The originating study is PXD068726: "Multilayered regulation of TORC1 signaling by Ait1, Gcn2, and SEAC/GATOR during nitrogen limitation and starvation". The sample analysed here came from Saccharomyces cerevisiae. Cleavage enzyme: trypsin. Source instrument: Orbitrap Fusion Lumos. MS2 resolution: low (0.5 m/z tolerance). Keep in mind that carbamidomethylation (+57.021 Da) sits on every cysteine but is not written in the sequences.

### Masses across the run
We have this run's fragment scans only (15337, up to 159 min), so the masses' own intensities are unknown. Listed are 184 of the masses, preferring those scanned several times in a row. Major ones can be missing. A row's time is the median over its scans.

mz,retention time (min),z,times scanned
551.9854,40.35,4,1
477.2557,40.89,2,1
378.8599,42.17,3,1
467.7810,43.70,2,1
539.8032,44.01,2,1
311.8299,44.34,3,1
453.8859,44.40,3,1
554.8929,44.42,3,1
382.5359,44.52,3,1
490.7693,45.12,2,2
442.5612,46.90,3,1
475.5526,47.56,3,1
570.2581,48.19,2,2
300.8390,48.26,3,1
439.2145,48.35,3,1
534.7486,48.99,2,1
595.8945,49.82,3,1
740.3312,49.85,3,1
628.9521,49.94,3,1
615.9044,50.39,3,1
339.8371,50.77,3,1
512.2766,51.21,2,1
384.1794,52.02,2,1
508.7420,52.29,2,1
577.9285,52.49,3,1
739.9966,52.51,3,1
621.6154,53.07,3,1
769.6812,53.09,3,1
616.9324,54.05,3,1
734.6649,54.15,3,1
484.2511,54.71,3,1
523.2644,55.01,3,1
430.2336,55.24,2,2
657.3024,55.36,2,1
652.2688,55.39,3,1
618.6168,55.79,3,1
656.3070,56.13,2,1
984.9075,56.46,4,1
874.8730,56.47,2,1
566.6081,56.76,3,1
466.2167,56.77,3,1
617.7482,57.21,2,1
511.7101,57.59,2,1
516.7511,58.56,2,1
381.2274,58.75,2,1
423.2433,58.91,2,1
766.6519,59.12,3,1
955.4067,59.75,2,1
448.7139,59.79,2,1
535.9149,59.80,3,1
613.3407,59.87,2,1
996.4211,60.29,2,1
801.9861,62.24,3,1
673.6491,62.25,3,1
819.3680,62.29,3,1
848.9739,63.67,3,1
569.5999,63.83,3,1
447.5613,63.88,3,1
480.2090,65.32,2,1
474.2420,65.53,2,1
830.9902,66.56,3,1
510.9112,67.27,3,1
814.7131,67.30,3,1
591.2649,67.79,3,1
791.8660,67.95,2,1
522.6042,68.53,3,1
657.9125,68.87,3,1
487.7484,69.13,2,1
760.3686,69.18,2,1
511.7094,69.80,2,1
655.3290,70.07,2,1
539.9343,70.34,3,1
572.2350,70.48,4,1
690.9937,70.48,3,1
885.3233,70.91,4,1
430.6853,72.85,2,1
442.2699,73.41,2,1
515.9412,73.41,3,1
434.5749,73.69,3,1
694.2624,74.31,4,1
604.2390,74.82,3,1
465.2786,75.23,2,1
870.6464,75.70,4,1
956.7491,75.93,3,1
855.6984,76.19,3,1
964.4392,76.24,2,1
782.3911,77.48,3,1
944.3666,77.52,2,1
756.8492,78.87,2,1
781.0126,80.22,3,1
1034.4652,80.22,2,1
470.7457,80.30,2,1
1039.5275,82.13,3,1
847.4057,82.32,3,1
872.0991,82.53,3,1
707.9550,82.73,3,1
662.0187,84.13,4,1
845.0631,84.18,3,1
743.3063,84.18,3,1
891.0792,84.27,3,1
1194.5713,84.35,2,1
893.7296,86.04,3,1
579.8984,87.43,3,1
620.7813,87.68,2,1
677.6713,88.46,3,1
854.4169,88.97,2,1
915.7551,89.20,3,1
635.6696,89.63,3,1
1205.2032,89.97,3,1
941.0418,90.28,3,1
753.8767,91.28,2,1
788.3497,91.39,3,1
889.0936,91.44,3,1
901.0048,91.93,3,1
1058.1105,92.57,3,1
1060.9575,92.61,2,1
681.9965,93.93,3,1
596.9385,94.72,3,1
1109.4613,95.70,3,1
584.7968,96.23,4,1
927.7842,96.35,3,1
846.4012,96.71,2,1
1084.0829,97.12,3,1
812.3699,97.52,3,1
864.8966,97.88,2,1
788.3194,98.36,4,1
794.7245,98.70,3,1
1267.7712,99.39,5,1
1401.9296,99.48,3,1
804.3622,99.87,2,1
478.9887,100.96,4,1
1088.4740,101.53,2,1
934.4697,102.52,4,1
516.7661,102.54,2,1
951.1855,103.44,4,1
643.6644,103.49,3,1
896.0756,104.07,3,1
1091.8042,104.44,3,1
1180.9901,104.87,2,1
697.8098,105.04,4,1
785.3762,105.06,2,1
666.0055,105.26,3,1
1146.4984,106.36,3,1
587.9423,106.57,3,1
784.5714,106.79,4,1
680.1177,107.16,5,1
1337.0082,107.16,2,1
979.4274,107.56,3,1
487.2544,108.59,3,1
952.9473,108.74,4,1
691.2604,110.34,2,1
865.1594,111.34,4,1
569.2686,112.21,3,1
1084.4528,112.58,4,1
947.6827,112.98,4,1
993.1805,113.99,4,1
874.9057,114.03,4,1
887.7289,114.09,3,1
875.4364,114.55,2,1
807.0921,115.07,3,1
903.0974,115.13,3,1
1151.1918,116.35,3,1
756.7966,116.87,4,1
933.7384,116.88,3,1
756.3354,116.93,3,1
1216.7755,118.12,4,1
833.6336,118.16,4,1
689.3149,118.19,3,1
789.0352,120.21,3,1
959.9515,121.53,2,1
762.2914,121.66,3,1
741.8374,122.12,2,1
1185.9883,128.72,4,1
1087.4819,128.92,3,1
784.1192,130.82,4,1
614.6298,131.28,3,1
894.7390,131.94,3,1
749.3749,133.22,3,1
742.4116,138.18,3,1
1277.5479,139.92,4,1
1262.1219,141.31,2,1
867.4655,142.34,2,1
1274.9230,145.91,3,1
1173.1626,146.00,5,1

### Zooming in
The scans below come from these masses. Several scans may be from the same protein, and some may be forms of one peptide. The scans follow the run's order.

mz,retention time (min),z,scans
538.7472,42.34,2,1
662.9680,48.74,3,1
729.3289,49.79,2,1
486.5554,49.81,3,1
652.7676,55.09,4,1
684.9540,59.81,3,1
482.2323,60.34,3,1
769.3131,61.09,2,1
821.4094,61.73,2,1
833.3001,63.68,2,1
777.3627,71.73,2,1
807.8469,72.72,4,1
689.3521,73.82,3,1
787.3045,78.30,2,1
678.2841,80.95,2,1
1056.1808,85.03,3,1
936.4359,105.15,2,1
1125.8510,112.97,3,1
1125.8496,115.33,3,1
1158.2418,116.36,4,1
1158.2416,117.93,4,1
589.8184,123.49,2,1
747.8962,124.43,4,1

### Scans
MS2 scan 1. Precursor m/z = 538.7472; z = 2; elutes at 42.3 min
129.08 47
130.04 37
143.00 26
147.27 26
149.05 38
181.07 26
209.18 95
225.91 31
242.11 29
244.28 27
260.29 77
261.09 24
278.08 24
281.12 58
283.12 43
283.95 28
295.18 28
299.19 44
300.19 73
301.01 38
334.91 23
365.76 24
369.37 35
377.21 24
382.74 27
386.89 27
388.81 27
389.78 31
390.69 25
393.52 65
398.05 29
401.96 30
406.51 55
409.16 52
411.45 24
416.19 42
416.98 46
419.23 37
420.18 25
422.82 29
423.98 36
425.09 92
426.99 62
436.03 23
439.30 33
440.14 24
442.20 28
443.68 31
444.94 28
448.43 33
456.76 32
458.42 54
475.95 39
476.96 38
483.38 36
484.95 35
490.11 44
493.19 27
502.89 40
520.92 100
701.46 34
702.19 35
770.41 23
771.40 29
Fragment annotation: [(147.27, "y1"), (260.29, "y2"), (701.46, "y6"), (209.18, "b2"), (702.19, "b6"), (770.41, "y7-H3PO4"), (278.08, "b3-H3PO4"), (416.98, "b8-H3PO4²⁺"), (181.07, "a2"), (490.11, "precursor-H3PO4²⁺")]
Call: AHS[Phospho]PQTDLK
Probability: 98%

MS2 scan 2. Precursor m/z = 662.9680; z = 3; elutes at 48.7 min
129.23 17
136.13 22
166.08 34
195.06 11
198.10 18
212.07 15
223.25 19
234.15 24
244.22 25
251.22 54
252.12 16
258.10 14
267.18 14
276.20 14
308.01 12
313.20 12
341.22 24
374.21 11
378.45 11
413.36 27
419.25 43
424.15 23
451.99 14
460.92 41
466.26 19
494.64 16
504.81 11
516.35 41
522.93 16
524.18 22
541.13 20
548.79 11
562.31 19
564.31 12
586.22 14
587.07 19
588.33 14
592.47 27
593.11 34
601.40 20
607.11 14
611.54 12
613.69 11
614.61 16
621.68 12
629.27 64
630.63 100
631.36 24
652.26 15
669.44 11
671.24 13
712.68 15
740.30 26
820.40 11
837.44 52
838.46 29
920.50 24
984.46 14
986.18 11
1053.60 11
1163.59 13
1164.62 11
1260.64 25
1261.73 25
Fragment annotation: [(276.20, "y2"), (413.36, "y3"), (541.13, "y4"), (669.44, "y5"), (740.30, "y6"), (837.44, "y7"), (419.25, "y7²⁺"), (1261.73, "y11"), (631.36, "y11²⁺"), (251.22, "b2"), (308.01, "b3"), (198.10, "b4²⁺"), (466.26, "b5"), (629.27, "b6"), (258.10, "y2-H2O"), (524.18, "y4-NH3"), (652.26, "y5-NH3"), (920.50, "y8-H3PO4"), (460.92, "y8-H3PO4²⁺"), (1163.59, "y11-H3PO4"), (1260.64, "y12-H3PO4"), (223.25, "a2"), (630.63, "precursor-H3PO4³⁺"), (136.13, "imm Y"), (838.46, "y7 iso1"), (1164.62, "y11-H3PO4 iso1")]
Call: IHGSAYPGGET[Phospho]PAQQHEK
Probability: 99%

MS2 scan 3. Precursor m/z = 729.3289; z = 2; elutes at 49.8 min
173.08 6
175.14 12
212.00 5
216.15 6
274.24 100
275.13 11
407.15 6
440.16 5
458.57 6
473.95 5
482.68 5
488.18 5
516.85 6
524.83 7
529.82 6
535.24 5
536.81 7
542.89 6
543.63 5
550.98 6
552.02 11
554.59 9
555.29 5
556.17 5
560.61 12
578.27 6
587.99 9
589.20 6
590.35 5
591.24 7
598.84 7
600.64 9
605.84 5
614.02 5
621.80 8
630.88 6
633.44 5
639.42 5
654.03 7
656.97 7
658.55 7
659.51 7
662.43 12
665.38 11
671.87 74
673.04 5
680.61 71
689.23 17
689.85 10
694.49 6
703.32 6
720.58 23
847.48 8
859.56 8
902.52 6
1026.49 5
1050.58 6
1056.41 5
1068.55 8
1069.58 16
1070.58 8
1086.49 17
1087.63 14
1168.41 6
Fragment annotation: [(175.14, "y1"), (274.24, "y2"), (703.32, "y6"), (600.64, "y10²⁺"), (665.38, "y11²⁺"), (1069.58, "b9"), (859.56, "y8-H3PO4"), (552.02, "y10-H3PO4²⁺"), (1086.49, "b10-H3PO4"), (680.61, "precursor-H3PO4²⁺"), (720.58, "precursor-H2O²⁺"), (1070.58, "b9 iso1"), (1087.63, "b10-H3PO4 iso1")]
Call: QESRSS[Phospho]LSNDVR
Probability: 55%
Could also be: QESRS[Phospho]SLSNDVR - 25%; QES[Phospho]RSSLSNDVR - 10%
Too few site-determining ions to place the modification firmly.

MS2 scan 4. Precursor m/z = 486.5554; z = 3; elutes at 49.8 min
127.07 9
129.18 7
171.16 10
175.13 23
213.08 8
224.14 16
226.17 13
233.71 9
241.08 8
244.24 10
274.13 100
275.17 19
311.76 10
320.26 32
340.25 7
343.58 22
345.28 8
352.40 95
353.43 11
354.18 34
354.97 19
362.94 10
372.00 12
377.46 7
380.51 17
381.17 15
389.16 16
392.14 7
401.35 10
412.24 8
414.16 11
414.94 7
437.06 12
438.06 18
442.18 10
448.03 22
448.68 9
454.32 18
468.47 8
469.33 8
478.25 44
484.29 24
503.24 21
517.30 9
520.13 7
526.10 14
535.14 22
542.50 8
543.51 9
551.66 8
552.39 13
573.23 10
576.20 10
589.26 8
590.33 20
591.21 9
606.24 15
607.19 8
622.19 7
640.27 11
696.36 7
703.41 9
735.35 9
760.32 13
Fragment annotation: [(175.13, "y1"), (274.13, "y2"), (389.16, "y3"), (503.24, "y4"), (590.33, "y5"), (703.41, "y6"), (352.40, "y6²⁺"), (478.25, "b8²⁺"), (535.14, "b9²⁺"), (573.23, "y5-NH3"), (551.66, "y10-H3PO4²⁺"), (241.08, "b2-NH3"), (591.21, "y5 iso1")]
Call: QESRSS[Phospho]LSNDVR
Probability: 40%
Could also be: QES[Phospho]RSSLSNDVR - 35%; QESRS[Phospho]SLSNDVR - 25%
Too few site-determining ions to place the modification firmly.

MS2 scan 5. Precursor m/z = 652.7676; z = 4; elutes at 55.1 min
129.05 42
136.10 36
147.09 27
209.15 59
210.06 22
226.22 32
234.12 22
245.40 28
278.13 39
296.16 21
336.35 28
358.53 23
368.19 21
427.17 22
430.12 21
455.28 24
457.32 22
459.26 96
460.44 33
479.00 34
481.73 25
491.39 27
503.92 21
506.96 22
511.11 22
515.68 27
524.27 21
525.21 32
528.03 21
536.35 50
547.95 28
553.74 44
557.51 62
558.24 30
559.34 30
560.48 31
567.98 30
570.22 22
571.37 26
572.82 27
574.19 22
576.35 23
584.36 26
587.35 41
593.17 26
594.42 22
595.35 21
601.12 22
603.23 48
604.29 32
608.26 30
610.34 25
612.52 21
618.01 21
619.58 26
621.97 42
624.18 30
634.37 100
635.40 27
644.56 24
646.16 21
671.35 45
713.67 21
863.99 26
Fragment annotation: [(147.09, "y1"), (234.12, "y2"), (459.26, "y4"), (574.19, "y5"), (671.35, "y6"), (336.35, "y6²⁺"), (560.48, "y14³⁺"), (209.15, "b2"), (601.12, "b5"), (587.35, "b10²⁺"), (713.67, "b12²⁺"), (557.51, "b14³⁺"), (129.05, "y1-H2O"), (278.13, "b3-H3PO4"), (460.44, "y4 iso1")]
Call: AHS[Phospho]PQTDLKDDHDEST[Phospho]PDPQSK
Probability: 40%
Could also be: AHS[Phospho]PQTDLKDDHDES[Phospho]TPDPQSK - 20%; AHSPQT[Phospho]DLKDDHDEST[Phospho]PDPQSK - 15%; AHS[Phospho]PQT[Phospho]DLKDDHDESTPDPQSK - 10%
Too few site-determining ions to place the modification firmly.

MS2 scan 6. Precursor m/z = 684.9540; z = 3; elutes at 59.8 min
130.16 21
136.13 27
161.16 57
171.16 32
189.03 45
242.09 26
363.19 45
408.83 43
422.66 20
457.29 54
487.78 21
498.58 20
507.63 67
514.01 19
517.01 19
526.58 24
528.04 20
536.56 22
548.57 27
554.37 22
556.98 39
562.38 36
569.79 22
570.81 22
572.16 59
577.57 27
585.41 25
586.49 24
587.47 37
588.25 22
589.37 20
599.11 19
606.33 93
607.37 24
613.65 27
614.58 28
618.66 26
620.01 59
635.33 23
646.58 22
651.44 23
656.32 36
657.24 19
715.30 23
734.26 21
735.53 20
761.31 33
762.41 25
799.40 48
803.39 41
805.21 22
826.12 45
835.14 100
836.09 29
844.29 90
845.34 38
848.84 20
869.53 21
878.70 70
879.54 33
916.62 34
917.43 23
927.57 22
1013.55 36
Fragment annotation: [(363.19, "y3"), (606.33, "y5"), (734.26, "y6"), (507.63, "y8²⁺"), (189.03, "b2"), (761.31, "b7"), (803.39, "y7-H3PO4"), (927.57, "y16-H3PO4²⁺"), (242.09, "b3-H2O"), (422.66, "b8-H3PO4²⁺"), (528.04, "b10-H3PO4²⁺"), (715.30, "b12-H2O²⁺"), (161.16, "a2"), (651.44, "b11-H2O²⁺ or y16³⁺"), (607.37, "y5 iso1")]
Call: TSATREDT[Phospho]PLS[Phospho]QNESTR
Probability: 95%

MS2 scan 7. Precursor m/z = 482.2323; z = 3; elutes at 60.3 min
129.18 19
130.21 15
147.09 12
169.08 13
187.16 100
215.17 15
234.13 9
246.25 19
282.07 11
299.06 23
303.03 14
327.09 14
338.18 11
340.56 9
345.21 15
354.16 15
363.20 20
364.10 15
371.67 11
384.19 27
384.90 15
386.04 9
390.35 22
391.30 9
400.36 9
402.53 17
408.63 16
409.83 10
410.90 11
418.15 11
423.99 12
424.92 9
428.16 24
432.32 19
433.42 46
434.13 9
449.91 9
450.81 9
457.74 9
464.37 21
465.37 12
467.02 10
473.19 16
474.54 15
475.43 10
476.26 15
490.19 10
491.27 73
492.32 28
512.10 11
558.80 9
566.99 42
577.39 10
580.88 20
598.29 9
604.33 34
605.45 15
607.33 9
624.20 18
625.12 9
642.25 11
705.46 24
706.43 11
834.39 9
Fragment annotation: [(147.09, "y1"), (390.35, "y3"), (491.27, "y4"), (604.33, "y5"), (705.46, "y6"), (215.17, "b2"), (566.99, "y10-H3PO4²⁺"), (187.16, "a2"), (354.16, "a3"), (449.91, "precursor-H3PO4³⁺"), (492.32, "y4 iso1"), (605.45, "y5 iso1"), (706.43, "y6 iso1")]
Call: TLS[Phospho]DNETITSRK
Probability: 95%

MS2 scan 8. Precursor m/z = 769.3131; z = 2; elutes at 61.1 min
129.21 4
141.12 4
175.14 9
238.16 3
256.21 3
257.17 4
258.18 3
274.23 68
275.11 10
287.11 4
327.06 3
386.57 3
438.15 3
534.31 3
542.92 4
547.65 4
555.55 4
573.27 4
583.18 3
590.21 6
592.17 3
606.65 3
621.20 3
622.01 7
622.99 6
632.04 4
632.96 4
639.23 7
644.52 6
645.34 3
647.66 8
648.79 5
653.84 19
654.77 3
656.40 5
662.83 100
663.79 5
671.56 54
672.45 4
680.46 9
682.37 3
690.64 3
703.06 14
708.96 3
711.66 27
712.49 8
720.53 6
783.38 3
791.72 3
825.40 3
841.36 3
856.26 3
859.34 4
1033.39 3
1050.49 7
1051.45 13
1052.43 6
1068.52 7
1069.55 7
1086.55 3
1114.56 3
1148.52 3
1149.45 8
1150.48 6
Fragment annotation: [(175.14, "y1"), (274.23, "y2"), (590.21, "y5"), (1149.45, "b9"), (256.21, "y2-H2O"), (257.17, "y2-NH3"), (573.27, "y5-NH3"), (327.06, "b3-H3PO4"), (1051.45, "b9-H3PO4"), (1052.43, "b9-H3PO4 iso1"), (1150.48, "b9 iso1")]
Call: QES[Phospho]RSS[Phospho]LSNDVR
Probability: 65%
Could also be: QES[Phospho]RS[Phospho]SLSNDVR - 25%; QESRS[Phospho]S[Phospho]LSNDVR - 5%
Too few site-determining ions to place the modification firmly.

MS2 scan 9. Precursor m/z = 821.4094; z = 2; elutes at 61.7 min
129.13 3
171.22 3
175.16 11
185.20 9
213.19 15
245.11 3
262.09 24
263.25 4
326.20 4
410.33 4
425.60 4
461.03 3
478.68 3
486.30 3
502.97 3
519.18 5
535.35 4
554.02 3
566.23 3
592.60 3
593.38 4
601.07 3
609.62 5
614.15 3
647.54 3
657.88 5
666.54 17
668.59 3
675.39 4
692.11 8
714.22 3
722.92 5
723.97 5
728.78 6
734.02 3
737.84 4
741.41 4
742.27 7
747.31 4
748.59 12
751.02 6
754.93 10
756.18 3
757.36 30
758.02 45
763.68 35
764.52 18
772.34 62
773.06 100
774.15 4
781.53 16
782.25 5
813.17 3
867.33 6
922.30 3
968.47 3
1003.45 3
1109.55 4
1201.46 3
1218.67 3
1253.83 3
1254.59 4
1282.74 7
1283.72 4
Fragment annotation: [(175.16, "y1"), (262.09, "y2"), (519.18, "y4"), (675.39, "y5"), (213.19, "b2"), (326.20, "b3"), (245.11, "y2-NH3"), (1003.45, "y9-H3PO4"), (1218.67, "y11-H3PO4"), (666.54, "y12-H3PO4²⁺"), (722.92, "y13-H3PO4²⁺"), (1282.74, "b12-H3PO4"), (185.20, "a2"), (772.34, "precursor-H3PO4²⁺"), (1283.72, "b12-H3PO4 iso1")]
Call: VLLNTT[Phospho]SSARQESR
Probability: 30%
Could also be: VLLNTTS[Phospho]SARQESR - 25%; VLLNTTSS[Phospho]ARQESR - 20%; VLLNT[Phospho]TSSARQESR - 20%
Too few site-determining ions to place the modification firmly.

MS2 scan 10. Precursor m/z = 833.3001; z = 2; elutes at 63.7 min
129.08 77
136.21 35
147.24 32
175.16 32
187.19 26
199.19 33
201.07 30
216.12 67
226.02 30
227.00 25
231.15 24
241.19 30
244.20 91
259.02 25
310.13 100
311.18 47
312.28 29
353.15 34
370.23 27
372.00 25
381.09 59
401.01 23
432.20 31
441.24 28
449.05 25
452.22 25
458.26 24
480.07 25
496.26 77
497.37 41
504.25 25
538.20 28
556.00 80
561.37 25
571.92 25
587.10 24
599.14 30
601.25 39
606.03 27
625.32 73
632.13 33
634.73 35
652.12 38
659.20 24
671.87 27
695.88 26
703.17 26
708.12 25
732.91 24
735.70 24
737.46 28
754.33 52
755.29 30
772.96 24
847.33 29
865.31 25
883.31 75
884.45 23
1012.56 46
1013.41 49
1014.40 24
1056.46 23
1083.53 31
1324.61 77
Fragment annotation: [(147.24, "y1"), (310.13, "y2"), (496.26, "y4"), (625.32, "y5"), (754.33, "y6"), (883.31, "y7"), (1012.56, "y8"), (1083.53, "y9"), (244.20, "b2"), (129.08, "y1-H2O"), (737.46, "y6-NH3"), (865.31, "y7-H2O"), (1324.61, "y12-H3PO4"), (226.02, "b2-H2O"), (370.23, "b4-H3PO4"), (216.12, "a2"), (136.21, "imm Y"), (755.29, "y6 iso1"), (884.45, "y7 iso1")]
Call: NEGS[Phospho]DAEEEEGEYK
Probability: 99%

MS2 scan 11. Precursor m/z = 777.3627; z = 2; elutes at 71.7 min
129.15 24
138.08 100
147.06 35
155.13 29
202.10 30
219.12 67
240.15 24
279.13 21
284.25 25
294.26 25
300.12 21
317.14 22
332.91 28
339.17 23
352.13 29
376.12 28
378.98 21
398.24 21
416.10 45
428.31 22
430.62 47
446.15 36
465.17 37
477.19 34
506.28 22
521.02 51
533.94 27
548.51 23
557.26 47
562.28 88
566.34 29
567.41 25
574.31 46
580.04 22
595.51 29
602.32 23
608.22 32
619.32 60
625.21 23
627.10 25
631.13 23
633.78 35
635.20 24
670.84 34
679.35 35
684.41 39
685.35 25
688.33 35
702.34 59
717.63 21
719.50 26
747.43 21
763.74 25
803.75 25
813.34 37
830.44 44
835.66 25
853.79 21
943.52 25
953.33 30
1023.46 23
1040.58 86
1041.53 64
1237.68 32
Fragment annotation: [(147.06, "y1"), (317.14, "y3"), (446.15, "y4"), (574.31, "y5"), (702.34, "y6"), (830.44, "y7"), (943.52, "y8"), (1040.58, "y9"), (521.02, "y9²⁺"), (219.12, "b2"), (129.15, "y1-H2O"), (300.12, "y3-NH3"), (428.31, "y4-H2O"), (562.28, "y10-H3PO4²⁺"), (602.32, "y10-H2O²⁺"), (1237.68, "y11-H3PO4"), (619.32, "y11-H3PO4²⁺"), (202.10, "b2-NH3"), (416.10, "b4-H3PO4"), (1041.53, "y9 iso1")]
Call: AM[Oxidation]NT[Phospho]PLQQQEGLK
Probability: 99%

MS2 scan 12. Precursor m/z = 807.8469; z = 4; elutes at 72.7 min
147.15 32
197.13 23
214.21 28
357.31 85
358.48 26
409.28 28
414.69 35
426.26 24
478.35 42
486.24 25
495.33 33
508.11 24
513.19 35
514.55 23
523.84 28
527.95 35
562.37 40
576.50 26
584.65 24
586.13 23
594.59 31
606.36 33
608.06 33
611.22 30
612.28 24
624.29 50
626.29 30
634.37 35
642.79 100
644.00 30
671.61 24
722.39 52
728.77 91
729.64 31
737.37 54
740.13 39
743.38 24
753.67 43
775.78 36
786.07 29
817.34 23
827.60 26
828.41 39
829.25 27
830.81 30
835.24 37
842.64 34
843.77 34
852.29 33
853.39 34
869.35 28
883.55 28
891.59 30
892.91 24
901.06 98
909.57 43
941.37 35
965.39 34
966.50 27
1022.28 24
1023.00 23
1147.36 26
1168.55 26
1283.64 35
Fragment annotation: [(147.15, "y1"), (357.31, "y3"), (611.22, "y5"), (740.13, "y6"), (853.39, "y7"), (1168.55, "y10"), (737.37, "b13²⁺"), (852.29, "b15²⁺"), (909.57, "b16²⁺"), (426.26, "y4-H3PO4"), (214.21, "a2"), (817.34, "a7"), (869.35, "y8-H3PO4 or y15-H2O²⁺"), (358.48, "y3 iso1")]
Call: QLAHEEHINNDGDNDDENSNNIESS[Phospho]PLK
Probability: 90%
Could also be: QLAHEEHINNDGDNDDENSNNIES[Phospho]SPLK - 5%
Too few site-determining ions to place the modification firmly.

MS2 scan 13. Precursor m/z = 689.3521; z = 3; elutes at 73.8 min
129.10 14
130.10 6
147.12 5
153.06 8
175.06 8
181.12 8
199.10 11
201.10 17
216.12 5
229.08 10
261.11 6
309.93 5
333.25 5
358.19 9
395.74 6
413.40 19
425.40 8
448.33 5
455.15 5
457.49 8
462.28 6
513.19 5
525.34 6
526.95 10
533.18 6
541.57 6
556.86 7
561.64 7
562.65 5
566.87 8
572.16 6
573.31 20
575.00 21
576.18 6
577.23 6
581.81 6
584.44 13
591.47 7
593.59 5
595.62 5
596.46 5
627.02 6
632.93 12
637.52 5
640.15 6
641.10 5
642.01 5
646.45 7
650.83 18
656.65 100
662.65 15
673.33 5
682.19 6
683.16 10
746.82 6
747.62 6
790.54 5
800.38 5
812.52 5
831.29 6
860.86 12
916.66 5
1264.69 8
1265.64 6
Fragment annotation: [(175.06, "y1"), (573.31, "y5"), (800.38, "y7"), (201.10, "b2"), (413.40, "b7-H3PO4²⁺"), (526.95, "b9-H3PO4²⁺"), (584.44, "b10-H3PO4²⁺ or y14³⁺"), (656.65, "precursor-H3PO4³⁺"), (683.16, "precursor-H2O³⁺")]
Call: SLNRRES[Phospho]VQDNLPSTIR with an M+1 precursor
Probability: 95%
Could also be: S[Phospho]LNRRESVQDNLPSTIR with an M+1 precursor - 5%
Too few site-determining ions to place the modification firmly.

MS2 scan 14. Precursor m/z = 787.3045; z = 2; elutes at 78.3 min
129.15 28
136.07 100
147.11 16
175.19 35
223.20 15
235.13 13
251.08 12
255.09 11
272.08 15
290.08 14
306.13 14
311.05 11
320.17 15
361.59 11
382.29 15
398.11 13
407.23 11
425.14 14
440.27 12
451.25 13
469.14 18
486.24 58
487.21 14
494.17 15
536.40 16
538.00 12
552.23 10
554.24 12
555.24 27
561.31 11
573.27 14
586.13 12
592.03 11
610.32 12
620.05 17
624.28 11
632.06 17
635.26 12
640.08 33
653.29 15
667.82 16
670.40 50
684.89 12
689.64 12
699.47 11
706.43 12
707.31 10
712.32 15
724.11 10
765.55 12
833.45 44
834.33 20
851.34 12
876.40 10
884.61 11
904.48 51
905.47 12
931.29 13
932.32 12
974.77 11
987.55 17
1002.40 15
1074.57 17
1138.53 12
Fragment annotation: [(175.19, "y1"), (290.08, "y2"), (486.24, "y4"), (653.29, "y5"), (931.29, "y7"), (1002.40, "y8"), (425.14, "b4"), (635.26, "y5-H2O"), (670.40, "y6-H3PO4"), (833.45, "y7-H3PO4"), (904.48, "y8-H3PO4"), (1138.53, "y10-H3PO4"), (320.17, "b3-H2O"), (407.23, "b4-H2O"), (554.24, "b5-H2O"), (147.11, "a2"), (555.24, "y5-H3PO4 or b5-NH3"), (136.07, "imm Y"), (487.21, "y4 iso1"), (834.33, "y7-H3PO4 iso1"), (905.47, "y8-H3PO4 iso1")]
Call: SSYSM[Oxidation]AYDS[Phospho]PVDR
Probability: 99%

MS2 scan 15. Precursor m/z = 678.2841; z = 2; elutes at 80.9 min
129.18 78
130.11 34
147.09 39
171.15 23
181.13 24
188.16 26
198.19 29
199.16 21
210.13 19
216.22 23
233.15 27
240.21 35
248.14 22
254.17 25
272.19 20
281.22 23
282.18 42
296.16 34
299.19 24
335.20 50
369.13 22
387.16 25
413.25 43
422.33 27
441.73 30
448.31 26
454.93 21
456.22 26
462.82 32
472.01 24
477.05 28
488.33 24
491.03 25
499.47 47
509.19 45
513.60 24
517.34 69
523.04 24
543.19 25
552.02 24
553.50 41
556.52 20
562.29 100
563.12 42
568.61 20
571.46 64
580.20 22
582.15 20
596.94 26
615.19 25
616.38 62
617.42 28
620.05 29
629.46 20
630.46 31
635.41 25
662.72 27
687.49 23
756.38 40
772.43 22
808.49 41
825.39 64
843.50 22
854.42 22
Fragment annotation: [(147.09, "y1"), (248.14, "y2"), (335.20, "y3"), (448.31, "y4"), (615.19, "y5"), (216.22, "b2"), (129.18, "y1-H2O"), (517.34, "y5-H3PO4"), (616.38, "y6-H3PO4"), (687.49, "y7-H3PO4"), (854.42, "y8-H3PO4"), (198.19, "b2-H2O"), (299.19, "b3-H2O"), (387.16, "b4-NH3"), (188.16, "a2"), (543.19, "a5"), (629.46, "precursor-H3PO4²⁺"), (617.42, "y6-H3PO4 iso1")]
Call: QSTSS[Phospho]AVS[Phospho]LSTK
Probability: 65%
Could also be: QSTS[Phospho]SAVS[Phospho]LSTK - 20%; QST[Phospho]SSAVS[Phospho]LSTK - 5%; QS[Phospho]TSSAVS[Phospho]LSTK - 5%
Too few site-determining ions to place the modification firmly.

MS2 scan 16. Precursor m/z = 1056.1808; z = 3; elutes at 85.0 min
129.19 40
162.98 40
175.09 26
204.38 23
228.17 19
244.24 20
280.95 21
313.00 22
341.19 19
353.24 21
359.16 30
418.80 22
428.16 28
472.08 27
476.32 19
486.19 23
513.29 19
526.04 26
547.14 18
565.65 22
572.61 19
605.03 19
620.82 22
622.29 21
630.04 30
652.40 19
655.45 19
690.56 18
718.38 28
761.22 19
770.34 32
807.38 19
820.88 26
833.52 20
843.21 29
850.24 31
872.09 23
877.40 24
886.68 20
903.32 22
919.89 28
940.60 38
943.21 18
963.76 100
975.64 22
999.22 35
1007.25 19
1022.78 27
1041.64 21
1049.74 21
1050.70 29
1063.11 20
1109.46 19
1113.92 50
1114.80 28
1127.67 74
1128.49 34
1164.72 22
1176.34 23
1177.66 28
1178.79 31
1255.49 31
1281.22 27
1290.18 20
Fragment annotation: [(476.32, "y4"), (1127.67, "y10"), (1255.49, "y11"), (919.89, "y17²⁺"), (963.76, "y18²⁺"), (999.22, "y19²⁺"), (1049.74, "y20²⁺"), (1113.92, "y21²⁺"), (843.21, "y24³⁺"), (359.16, "b4"), (472.08, "b5"), (940.60, "b27³⁺"), (1007.25, "b29³⁺"), (129.19, "y1-H2O"), (1176.34, "b24-H3PO4²⁺"), (1128.49, "y10 iso1")]
Call: GDGEIS[Phospho]SNVETASSVNPSVKPQNAIKEEAK with an M+1 precursor
Probability: 45%
Could also be: GDGEISS[Phospho]NVETASSVNPSVKPQNAIKEEAK with an M+1 precursor - 40%
Too few site-determining ions to place the modification firmly.

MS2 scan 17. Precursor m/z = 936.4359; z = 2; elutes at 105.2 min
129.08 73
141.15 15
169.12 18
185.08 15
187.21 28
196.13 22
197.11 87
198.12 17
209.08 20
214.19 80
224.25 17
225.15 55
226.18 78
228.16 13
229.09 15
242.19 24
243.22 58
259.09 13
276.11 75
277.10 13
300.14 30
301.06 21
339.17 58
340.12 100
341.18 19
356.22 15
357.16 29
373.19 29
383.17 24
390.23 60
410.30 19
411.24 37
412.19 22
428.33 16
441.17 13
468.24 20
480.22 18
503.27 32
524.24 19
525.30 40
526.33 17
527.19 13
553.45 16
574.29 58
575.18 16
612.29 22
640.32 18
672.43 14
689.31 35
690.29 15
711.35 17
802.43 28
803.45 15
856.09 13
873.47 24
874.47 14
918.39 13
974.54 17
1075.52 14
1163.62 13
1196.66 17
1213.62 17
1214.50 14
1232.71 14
Fragment annotation: [(276.11, "y2"), (390.23, "y3"), (503.27, "y4"), (574.29, "y5"), (689.31, "y6"), (802.43, "y7"), (873.47, "y8"), (974.54, "y9"), (1075.52, "y10"), (242.19, "b2"), (357.16, "b3"), (259.09, "y2-NH3"), (373.19, "y3-NH3"), (225.15, "b2-NH3"), (339.17, "b3-H2O"), (340.12, "b3-NH3"), (411.24, "b4-NH3"), (524.24, "b5-H2O"), (525.30, "b5-NH3"), (612.29, "b6-NH3"), (214.19, "a2"), (428.33, "b4 or y8-H2O²⁺"), (526.33, "b5-NH3 iso1"), (575.18, "y5 iso1"), (690.29, "y6 iso1"), (803.45, "y7 iso1"), (874.47, "y8 iso1")]
Call: QLDANSS[Phospho]TTALDALNKE with an M+1 precursor
Probability: 75%
Could also be: QLDANS[Phospho]STTALDALNKE with an M+1 precursor - 15%; QLDANSST[Phospho]TALDALNKE with an M+1 precursor - 10%
Too few site-determining ions to place the modification firmly.

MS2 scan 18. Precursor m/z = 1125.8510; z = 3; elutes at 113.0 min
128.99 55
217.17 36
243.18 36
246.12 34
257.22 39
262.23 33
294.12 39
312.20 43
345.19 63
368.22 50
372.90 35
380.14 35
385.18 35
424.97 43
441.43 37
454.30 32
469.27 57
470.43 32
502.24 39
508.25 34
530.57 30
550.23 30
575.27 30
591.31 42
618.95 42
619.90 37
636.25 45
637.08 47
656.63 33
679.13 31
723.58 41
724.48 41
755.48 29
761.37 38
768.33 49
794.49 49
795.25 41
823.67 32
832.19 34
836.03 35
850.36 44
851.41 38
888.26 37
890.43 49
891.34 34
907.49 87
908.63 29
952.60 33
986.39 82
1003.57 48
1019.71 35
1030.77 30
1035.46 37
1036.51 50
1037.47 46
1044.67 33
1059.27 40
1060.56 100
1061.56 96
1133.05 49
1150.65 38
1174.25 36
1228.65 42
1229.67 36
Fragment annotation: [(262.23, "y2"), (636.25, "y5"), (850.36, "y7"), (1060.56, "y9"), (530.57, "y9²⁺"), (1228.65, "y11"), (380.14, "b3"), (508.25, "b4"), (907.49, "b8"), (454.30, "b8²⁺"), (1036.51, "b9"), (575.27, "b10²⁺"), (618.95, "b11²⁺"), (908.63, "b8 iso1"), (1229.67, "y11 iso1")]
Call: NHQQQSAIELSEASENAET[Phospho]PAPLTLENMDK
Probability: 60%
Could also be: NHQQQSAIELS[Phospho]EASENAETPAPLTLENMDK - 20%; NHQQQSAIELSEAS[Phospho]ENAETPAPLTLENMDK - 10%
Too few site-determining ions to place the modification firmly.

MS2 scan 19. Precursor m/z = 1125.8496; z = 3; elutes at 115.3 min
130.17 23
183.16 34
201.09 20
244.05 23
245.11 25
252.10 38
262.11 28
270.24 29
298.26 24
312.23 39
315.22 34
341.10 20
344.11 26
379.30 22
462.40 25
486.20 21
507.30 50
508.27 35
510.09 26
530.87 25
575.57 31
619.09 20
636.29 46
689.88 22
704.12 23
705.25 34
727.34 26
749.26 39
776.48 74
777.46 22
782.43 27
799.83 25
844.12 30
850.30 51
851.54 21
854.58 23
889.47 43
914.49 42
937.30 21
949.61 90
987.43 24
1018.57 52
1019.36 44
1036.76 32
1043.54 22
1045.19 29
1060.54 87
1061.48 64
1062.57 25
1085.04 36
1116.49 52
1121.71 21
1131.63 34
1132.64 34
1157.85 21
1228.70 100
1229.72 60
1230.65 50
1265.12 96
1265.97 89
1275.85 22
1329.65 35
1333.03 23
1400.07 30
Fragment annotation: [(262.11, "y2"), (507.30, "y4"), (749.26, "y6"), (850.30, "y7"), (1060.54, "y9"), (530.87, "y9²⁺"), (1131.63, "y10"), (1228.70, "y11"), (1329.65, "y12"), (252.10, "b2"), (987.43, "b8"), (1116.49, "b9"), (130.17, "y1-NH3"), (244.05, "y2-H2O"), (245.11, "y2-NH3"), (1043.54, "y9-NH3"), (1121.71, "y21-H2O²⁺"), (705.25, "b6-H3PO4"), (889.47, "b8-H3PO4"), (1018.57, "b9-H3PO4"), (510.09, "b9-H3PO4²⁺"), (1265.12, "b24-H3PO4²⁺"), (636.29, "y5 or b5"), (1061.48, "y9 iso1"), (1229.72, "y11 iso1")]
Call: NHQQQS[Phospho]AIELSEASENAETPAPLTLENMDK
Probability: 95%

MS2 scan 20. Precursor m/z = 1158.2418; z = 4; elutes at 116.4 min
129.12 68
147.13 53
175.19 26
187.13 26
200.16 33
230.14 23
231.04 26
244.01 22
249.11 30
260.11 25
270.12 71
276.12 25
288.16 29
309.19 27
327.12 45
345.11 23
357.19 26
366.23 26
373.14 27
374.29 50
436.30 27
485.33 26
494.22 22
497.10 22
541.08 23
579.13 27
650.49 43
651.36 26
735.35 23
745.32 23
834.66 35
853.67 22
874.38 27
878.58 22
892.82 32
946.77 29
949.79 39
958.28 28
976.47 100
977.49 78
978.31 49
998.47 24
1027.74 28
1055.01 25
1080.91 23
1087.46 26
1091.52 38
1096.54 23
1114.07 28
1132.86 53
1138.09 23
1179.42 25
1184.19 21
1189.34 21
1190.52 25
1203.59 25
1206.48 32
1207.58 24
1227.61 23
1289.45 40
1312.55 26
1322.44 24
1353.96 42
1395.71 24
Fragment annotation: [(147.13, "y1"), (374.29, "y3"), (650.49, "y5"), (976.47, "y8"), (1091.52, "y9"), (1206.48, "y10"), (874.38, "y15²⁺"), (1179.42, "y20²⁺"), (175.19, "b2"), (288.16, "b3"), (1322.44, "b11"), (129.12, "y1-H2O"), (357.19, "y3-NH3"), (485.33, "y4-H2O"), (270.12, "b3-H2O"), (1289.45, "b21-H2O²⁺"), (260.11, "y2 or a3"), (977.49, "y8 iso1"), (1207.58, "y10 iso1")]
Call: SSIM[Oxidation]TS[Phospho]NDDFKPTYEDEESRS[Phospho]LSSQNIDADDPTQFENLK
Probability: 10%
Could also be: SSIM[Oxidation]TS[Phospho]NDDFKPTYEDEES[Phospho]RSLSSQNIDADDPTQFENLK - 5%; SSIM[Oxidation]TS[Phospho]NDDFKPT[Phospho]YEDEESRSLSSQNIDADDPTQFENLK - 5%; SSIM[Oxidation]TS[Phospho]NDDFKPTYEDEESRSLS[Phospho]SQNIDADDPTQFENLK - 5%
Too few site-determining ions to place the modification firmly.

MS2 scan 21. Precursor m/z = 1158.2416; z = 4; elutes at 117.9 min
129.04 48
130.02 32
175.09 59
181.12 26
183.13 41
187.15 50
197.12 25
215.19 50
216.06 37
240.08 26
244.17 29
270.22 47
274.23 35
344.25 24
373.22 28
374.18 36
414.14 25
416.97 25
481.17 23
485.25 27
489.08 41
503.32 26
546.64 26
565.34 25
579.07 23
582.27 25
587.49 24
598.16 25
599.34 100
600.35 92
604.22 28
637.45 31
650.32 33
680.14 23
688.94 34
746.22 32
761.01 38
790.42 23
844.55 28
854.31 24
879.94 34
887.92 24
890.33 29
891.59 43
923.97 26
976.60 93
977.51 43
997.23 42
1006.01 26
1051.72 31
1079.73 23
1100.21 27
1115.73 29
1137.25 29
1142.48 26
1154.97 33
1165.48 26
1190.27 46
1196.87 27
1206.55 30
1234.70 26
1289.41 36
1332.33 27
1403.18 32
Fragment annotation: no assignments
Call: no peptide assigned

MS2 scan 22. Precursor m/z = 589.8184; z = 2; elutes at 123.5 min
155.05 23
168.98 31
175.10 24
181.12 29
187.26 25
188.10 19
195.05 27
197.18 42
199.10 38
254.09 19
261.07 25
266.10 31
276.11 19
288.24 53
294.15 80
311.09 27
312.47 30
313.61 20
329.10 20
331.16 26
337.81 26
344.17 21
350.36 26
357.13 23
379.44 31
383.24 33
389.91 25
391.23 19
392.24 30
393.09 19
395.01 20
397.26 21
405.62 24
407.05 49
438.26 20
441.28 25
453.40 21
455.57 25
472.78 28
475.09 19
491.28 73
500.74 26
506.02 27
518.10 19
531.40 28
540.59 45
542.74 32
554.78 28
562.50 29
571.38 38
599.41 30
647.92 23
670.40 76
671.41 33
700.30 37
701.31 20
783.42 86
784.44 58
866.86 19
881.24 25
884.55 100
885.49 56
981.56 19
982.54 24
Fragment annotation: [(175.10, "y1"), (288.24, "y2"), (441.28, "y7²⁺"), (982.54, "y8"), (197.18, "b2"), (599.41, "y5-H3PO4"), (670.40, "y6-H3PO4"), (783.42, "y7-H3PO4"), (392.24, "y7-H3PO4²⁺"), (884.55, "y8-H3PO4"), (981.56, "y9-H3PO4"), (168.98, "a2"), (671.41, "y6-H3PO4 iso1"), (885.49, "y8-H3PO4 iso1")]
Call: VPTLAS[Phospho]LEIR
Probability: 99%

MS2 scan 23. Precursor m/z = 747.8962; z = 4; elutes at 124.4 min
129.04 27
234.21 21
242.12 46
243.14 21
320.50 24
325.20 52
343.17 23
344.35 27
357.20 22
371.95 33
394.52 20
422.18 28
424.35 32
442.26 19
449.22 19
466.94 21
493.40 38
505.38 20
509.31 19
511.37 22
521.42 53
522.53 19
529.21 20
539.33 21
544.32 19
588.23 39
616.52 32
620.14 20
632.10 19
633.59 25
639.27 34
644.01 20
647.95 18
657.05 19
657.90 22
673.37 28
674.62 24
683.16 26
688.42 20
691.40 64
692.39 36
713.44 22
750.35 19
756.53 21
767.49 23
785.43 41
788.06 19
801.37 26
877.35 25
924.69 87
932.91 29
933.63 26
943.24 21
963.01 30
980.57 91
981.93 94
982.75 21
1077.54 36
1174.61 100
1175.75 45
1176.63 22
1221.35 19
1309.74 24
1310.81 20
Fragment annotation: [(509.31, "y4"), (713.44, "y6"), (357.20, "y6²⁺"), (980.57, "y9"), (1077.54, "y10"), (539.33, "y10²⁺"), (1174.61, "y11"), (933.63, "y17²⁺"), (981.93, "y18²⁺"), (242.12, "b2"), (343.17, "b3"), (442.26, "b4"), (529.21, "b5"), (785.43, "b7"), (129.04, "y1-H2O"), (325.20, "b3-H2O"), (639.27, "b6-H2O"), (1175.75, "y11 iso1")]
Call: LQTVSQQIQPPLNVST[Phospho]PPPGIFGPQHK
Probability: 60%
Could also be: LQTVSQQIQPPLNVS[Phospho]TPPPGIFGPQHK - 40%
Too few site-determining ions to place the modification firmly.

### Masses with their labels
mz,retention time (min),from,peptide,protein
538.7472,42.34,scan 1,AHS[Phospho]PQTDLK,NUP100
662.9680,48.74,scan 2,IHGSAYPGGET[Phospho]PAQQHEK,RTG3
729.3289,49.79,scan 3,QESRSS[Phospho]LSNDVR (site uncertain),SEC7
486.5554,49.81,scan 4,QESRSS[Phospho]LSNDVR (site uncertain),SEC7
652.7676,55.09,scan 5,AHS[Phospho]PQTDLKDDHDEST[Phospho]PDPQSK (site uncertain),NUP100
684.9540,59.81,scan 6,TSATREDT[Phospho]PLS[Phospho]QNESTR,ISW2
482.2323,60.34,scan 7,TLS[Phospho]DNETITSRK,ALY2
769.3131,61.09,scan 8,QES[Phospho]RSS[Phospho]LSNDVR (site uncertain),SEC7
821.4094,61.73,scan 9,VLLNTT[Phospho]SSARQESR (site uncertain),SEC7
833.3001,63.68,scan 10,NEGS[Phospho]DAEEEEGEYK,ISW2
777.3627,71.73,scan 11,AM[Oxidation]NT[Phospho]PLQQQEGLK,RTG3
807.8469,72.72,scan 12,QLAHEEHINNDGDNDDENSNNIESS[Phospho]PLK (site uncertain),ASK1
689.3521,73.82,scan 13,SLNRRES[Phospho]VQDNLPSTIR with an M+1 precursor (site uncertain),ALY2
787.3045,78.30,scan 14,SSYSM[Oxidation]AYDS[Phospho]PVDR,RTG3
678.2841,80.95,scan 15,QSTSS[Phospho]AVS[Phospho]LSTK (site uncertain),SEC7
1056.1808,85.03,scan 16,GDGEIS[Phospho]SNVETASSVNPSVKPQNAIKEEAK with an M+1 precursor (site uncertain),SEC7
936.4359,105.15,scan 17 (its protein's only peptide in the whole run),QLDANSS[Phospho]TTALDALNKE with an M+1 precursor (site uncertain),TGL1 (rests on one peptide)
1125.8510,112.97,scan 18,NHQQQSAIELSEASENAET[Phospho]PAPLTLENMDK (site uncertain),SEC7
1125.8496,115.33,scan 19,NHQQQS[Phospho]AIELSEASENAETPAPLTLENMDK,SEC7
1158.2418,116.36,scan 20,SSIM[Oxidation]TS[Phospho]NDDFKPTYEDEESRS[Phospho]LSSQNIDADDPTQFENLK (only a guess),"SEC7, if the peptide is right"
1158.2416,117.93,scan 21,unlabelled,-
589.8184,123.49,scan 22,VPTLAS[Phospho]LEIR,TRK1
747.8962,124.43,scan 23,LQTVSQQIQPPLNVST[Phospho]PPPGIFGPQHK (site uncertain),MOT2

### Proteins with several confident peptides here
- Scans 1 and 5: 2 peptides of Nucleoporin NUP100/NSP100 (NUP100, Q02629). These scans cover residues 761-782 of its 959 residues.
- Scans 2, 11 and 14: 3 peptides of Retrograde regulation protein 3 (RTG3, P38165). These scans cover residues 46-63 and 134-159 of its 486 residues.
- Scans 3, 4, 8, 9, 15, 16, 18 and 19: 5 peptides of ADP-ribosylation factor guanine nucleotide-exchange factor SEC7 (SEC7, P11075). These scans cover residues 13-42, 430-471 and 765-786 of its 2009 residues. Scan 20 may belong here too.
- Scans 6 and 10: 2 peptides of ISWI chromatin-remodeling complex ATPase ISW2 (ISW2, Q08773). These scans cover residues 828-841 and 1072-1088 of its 1120 residues.
- Scans 7 and 13: 2 peptides of Arrestin-related trafficking adapter 3 (ALY2, P47029). These scans cover residues 153-164 and 832-848 of its 1046 residues.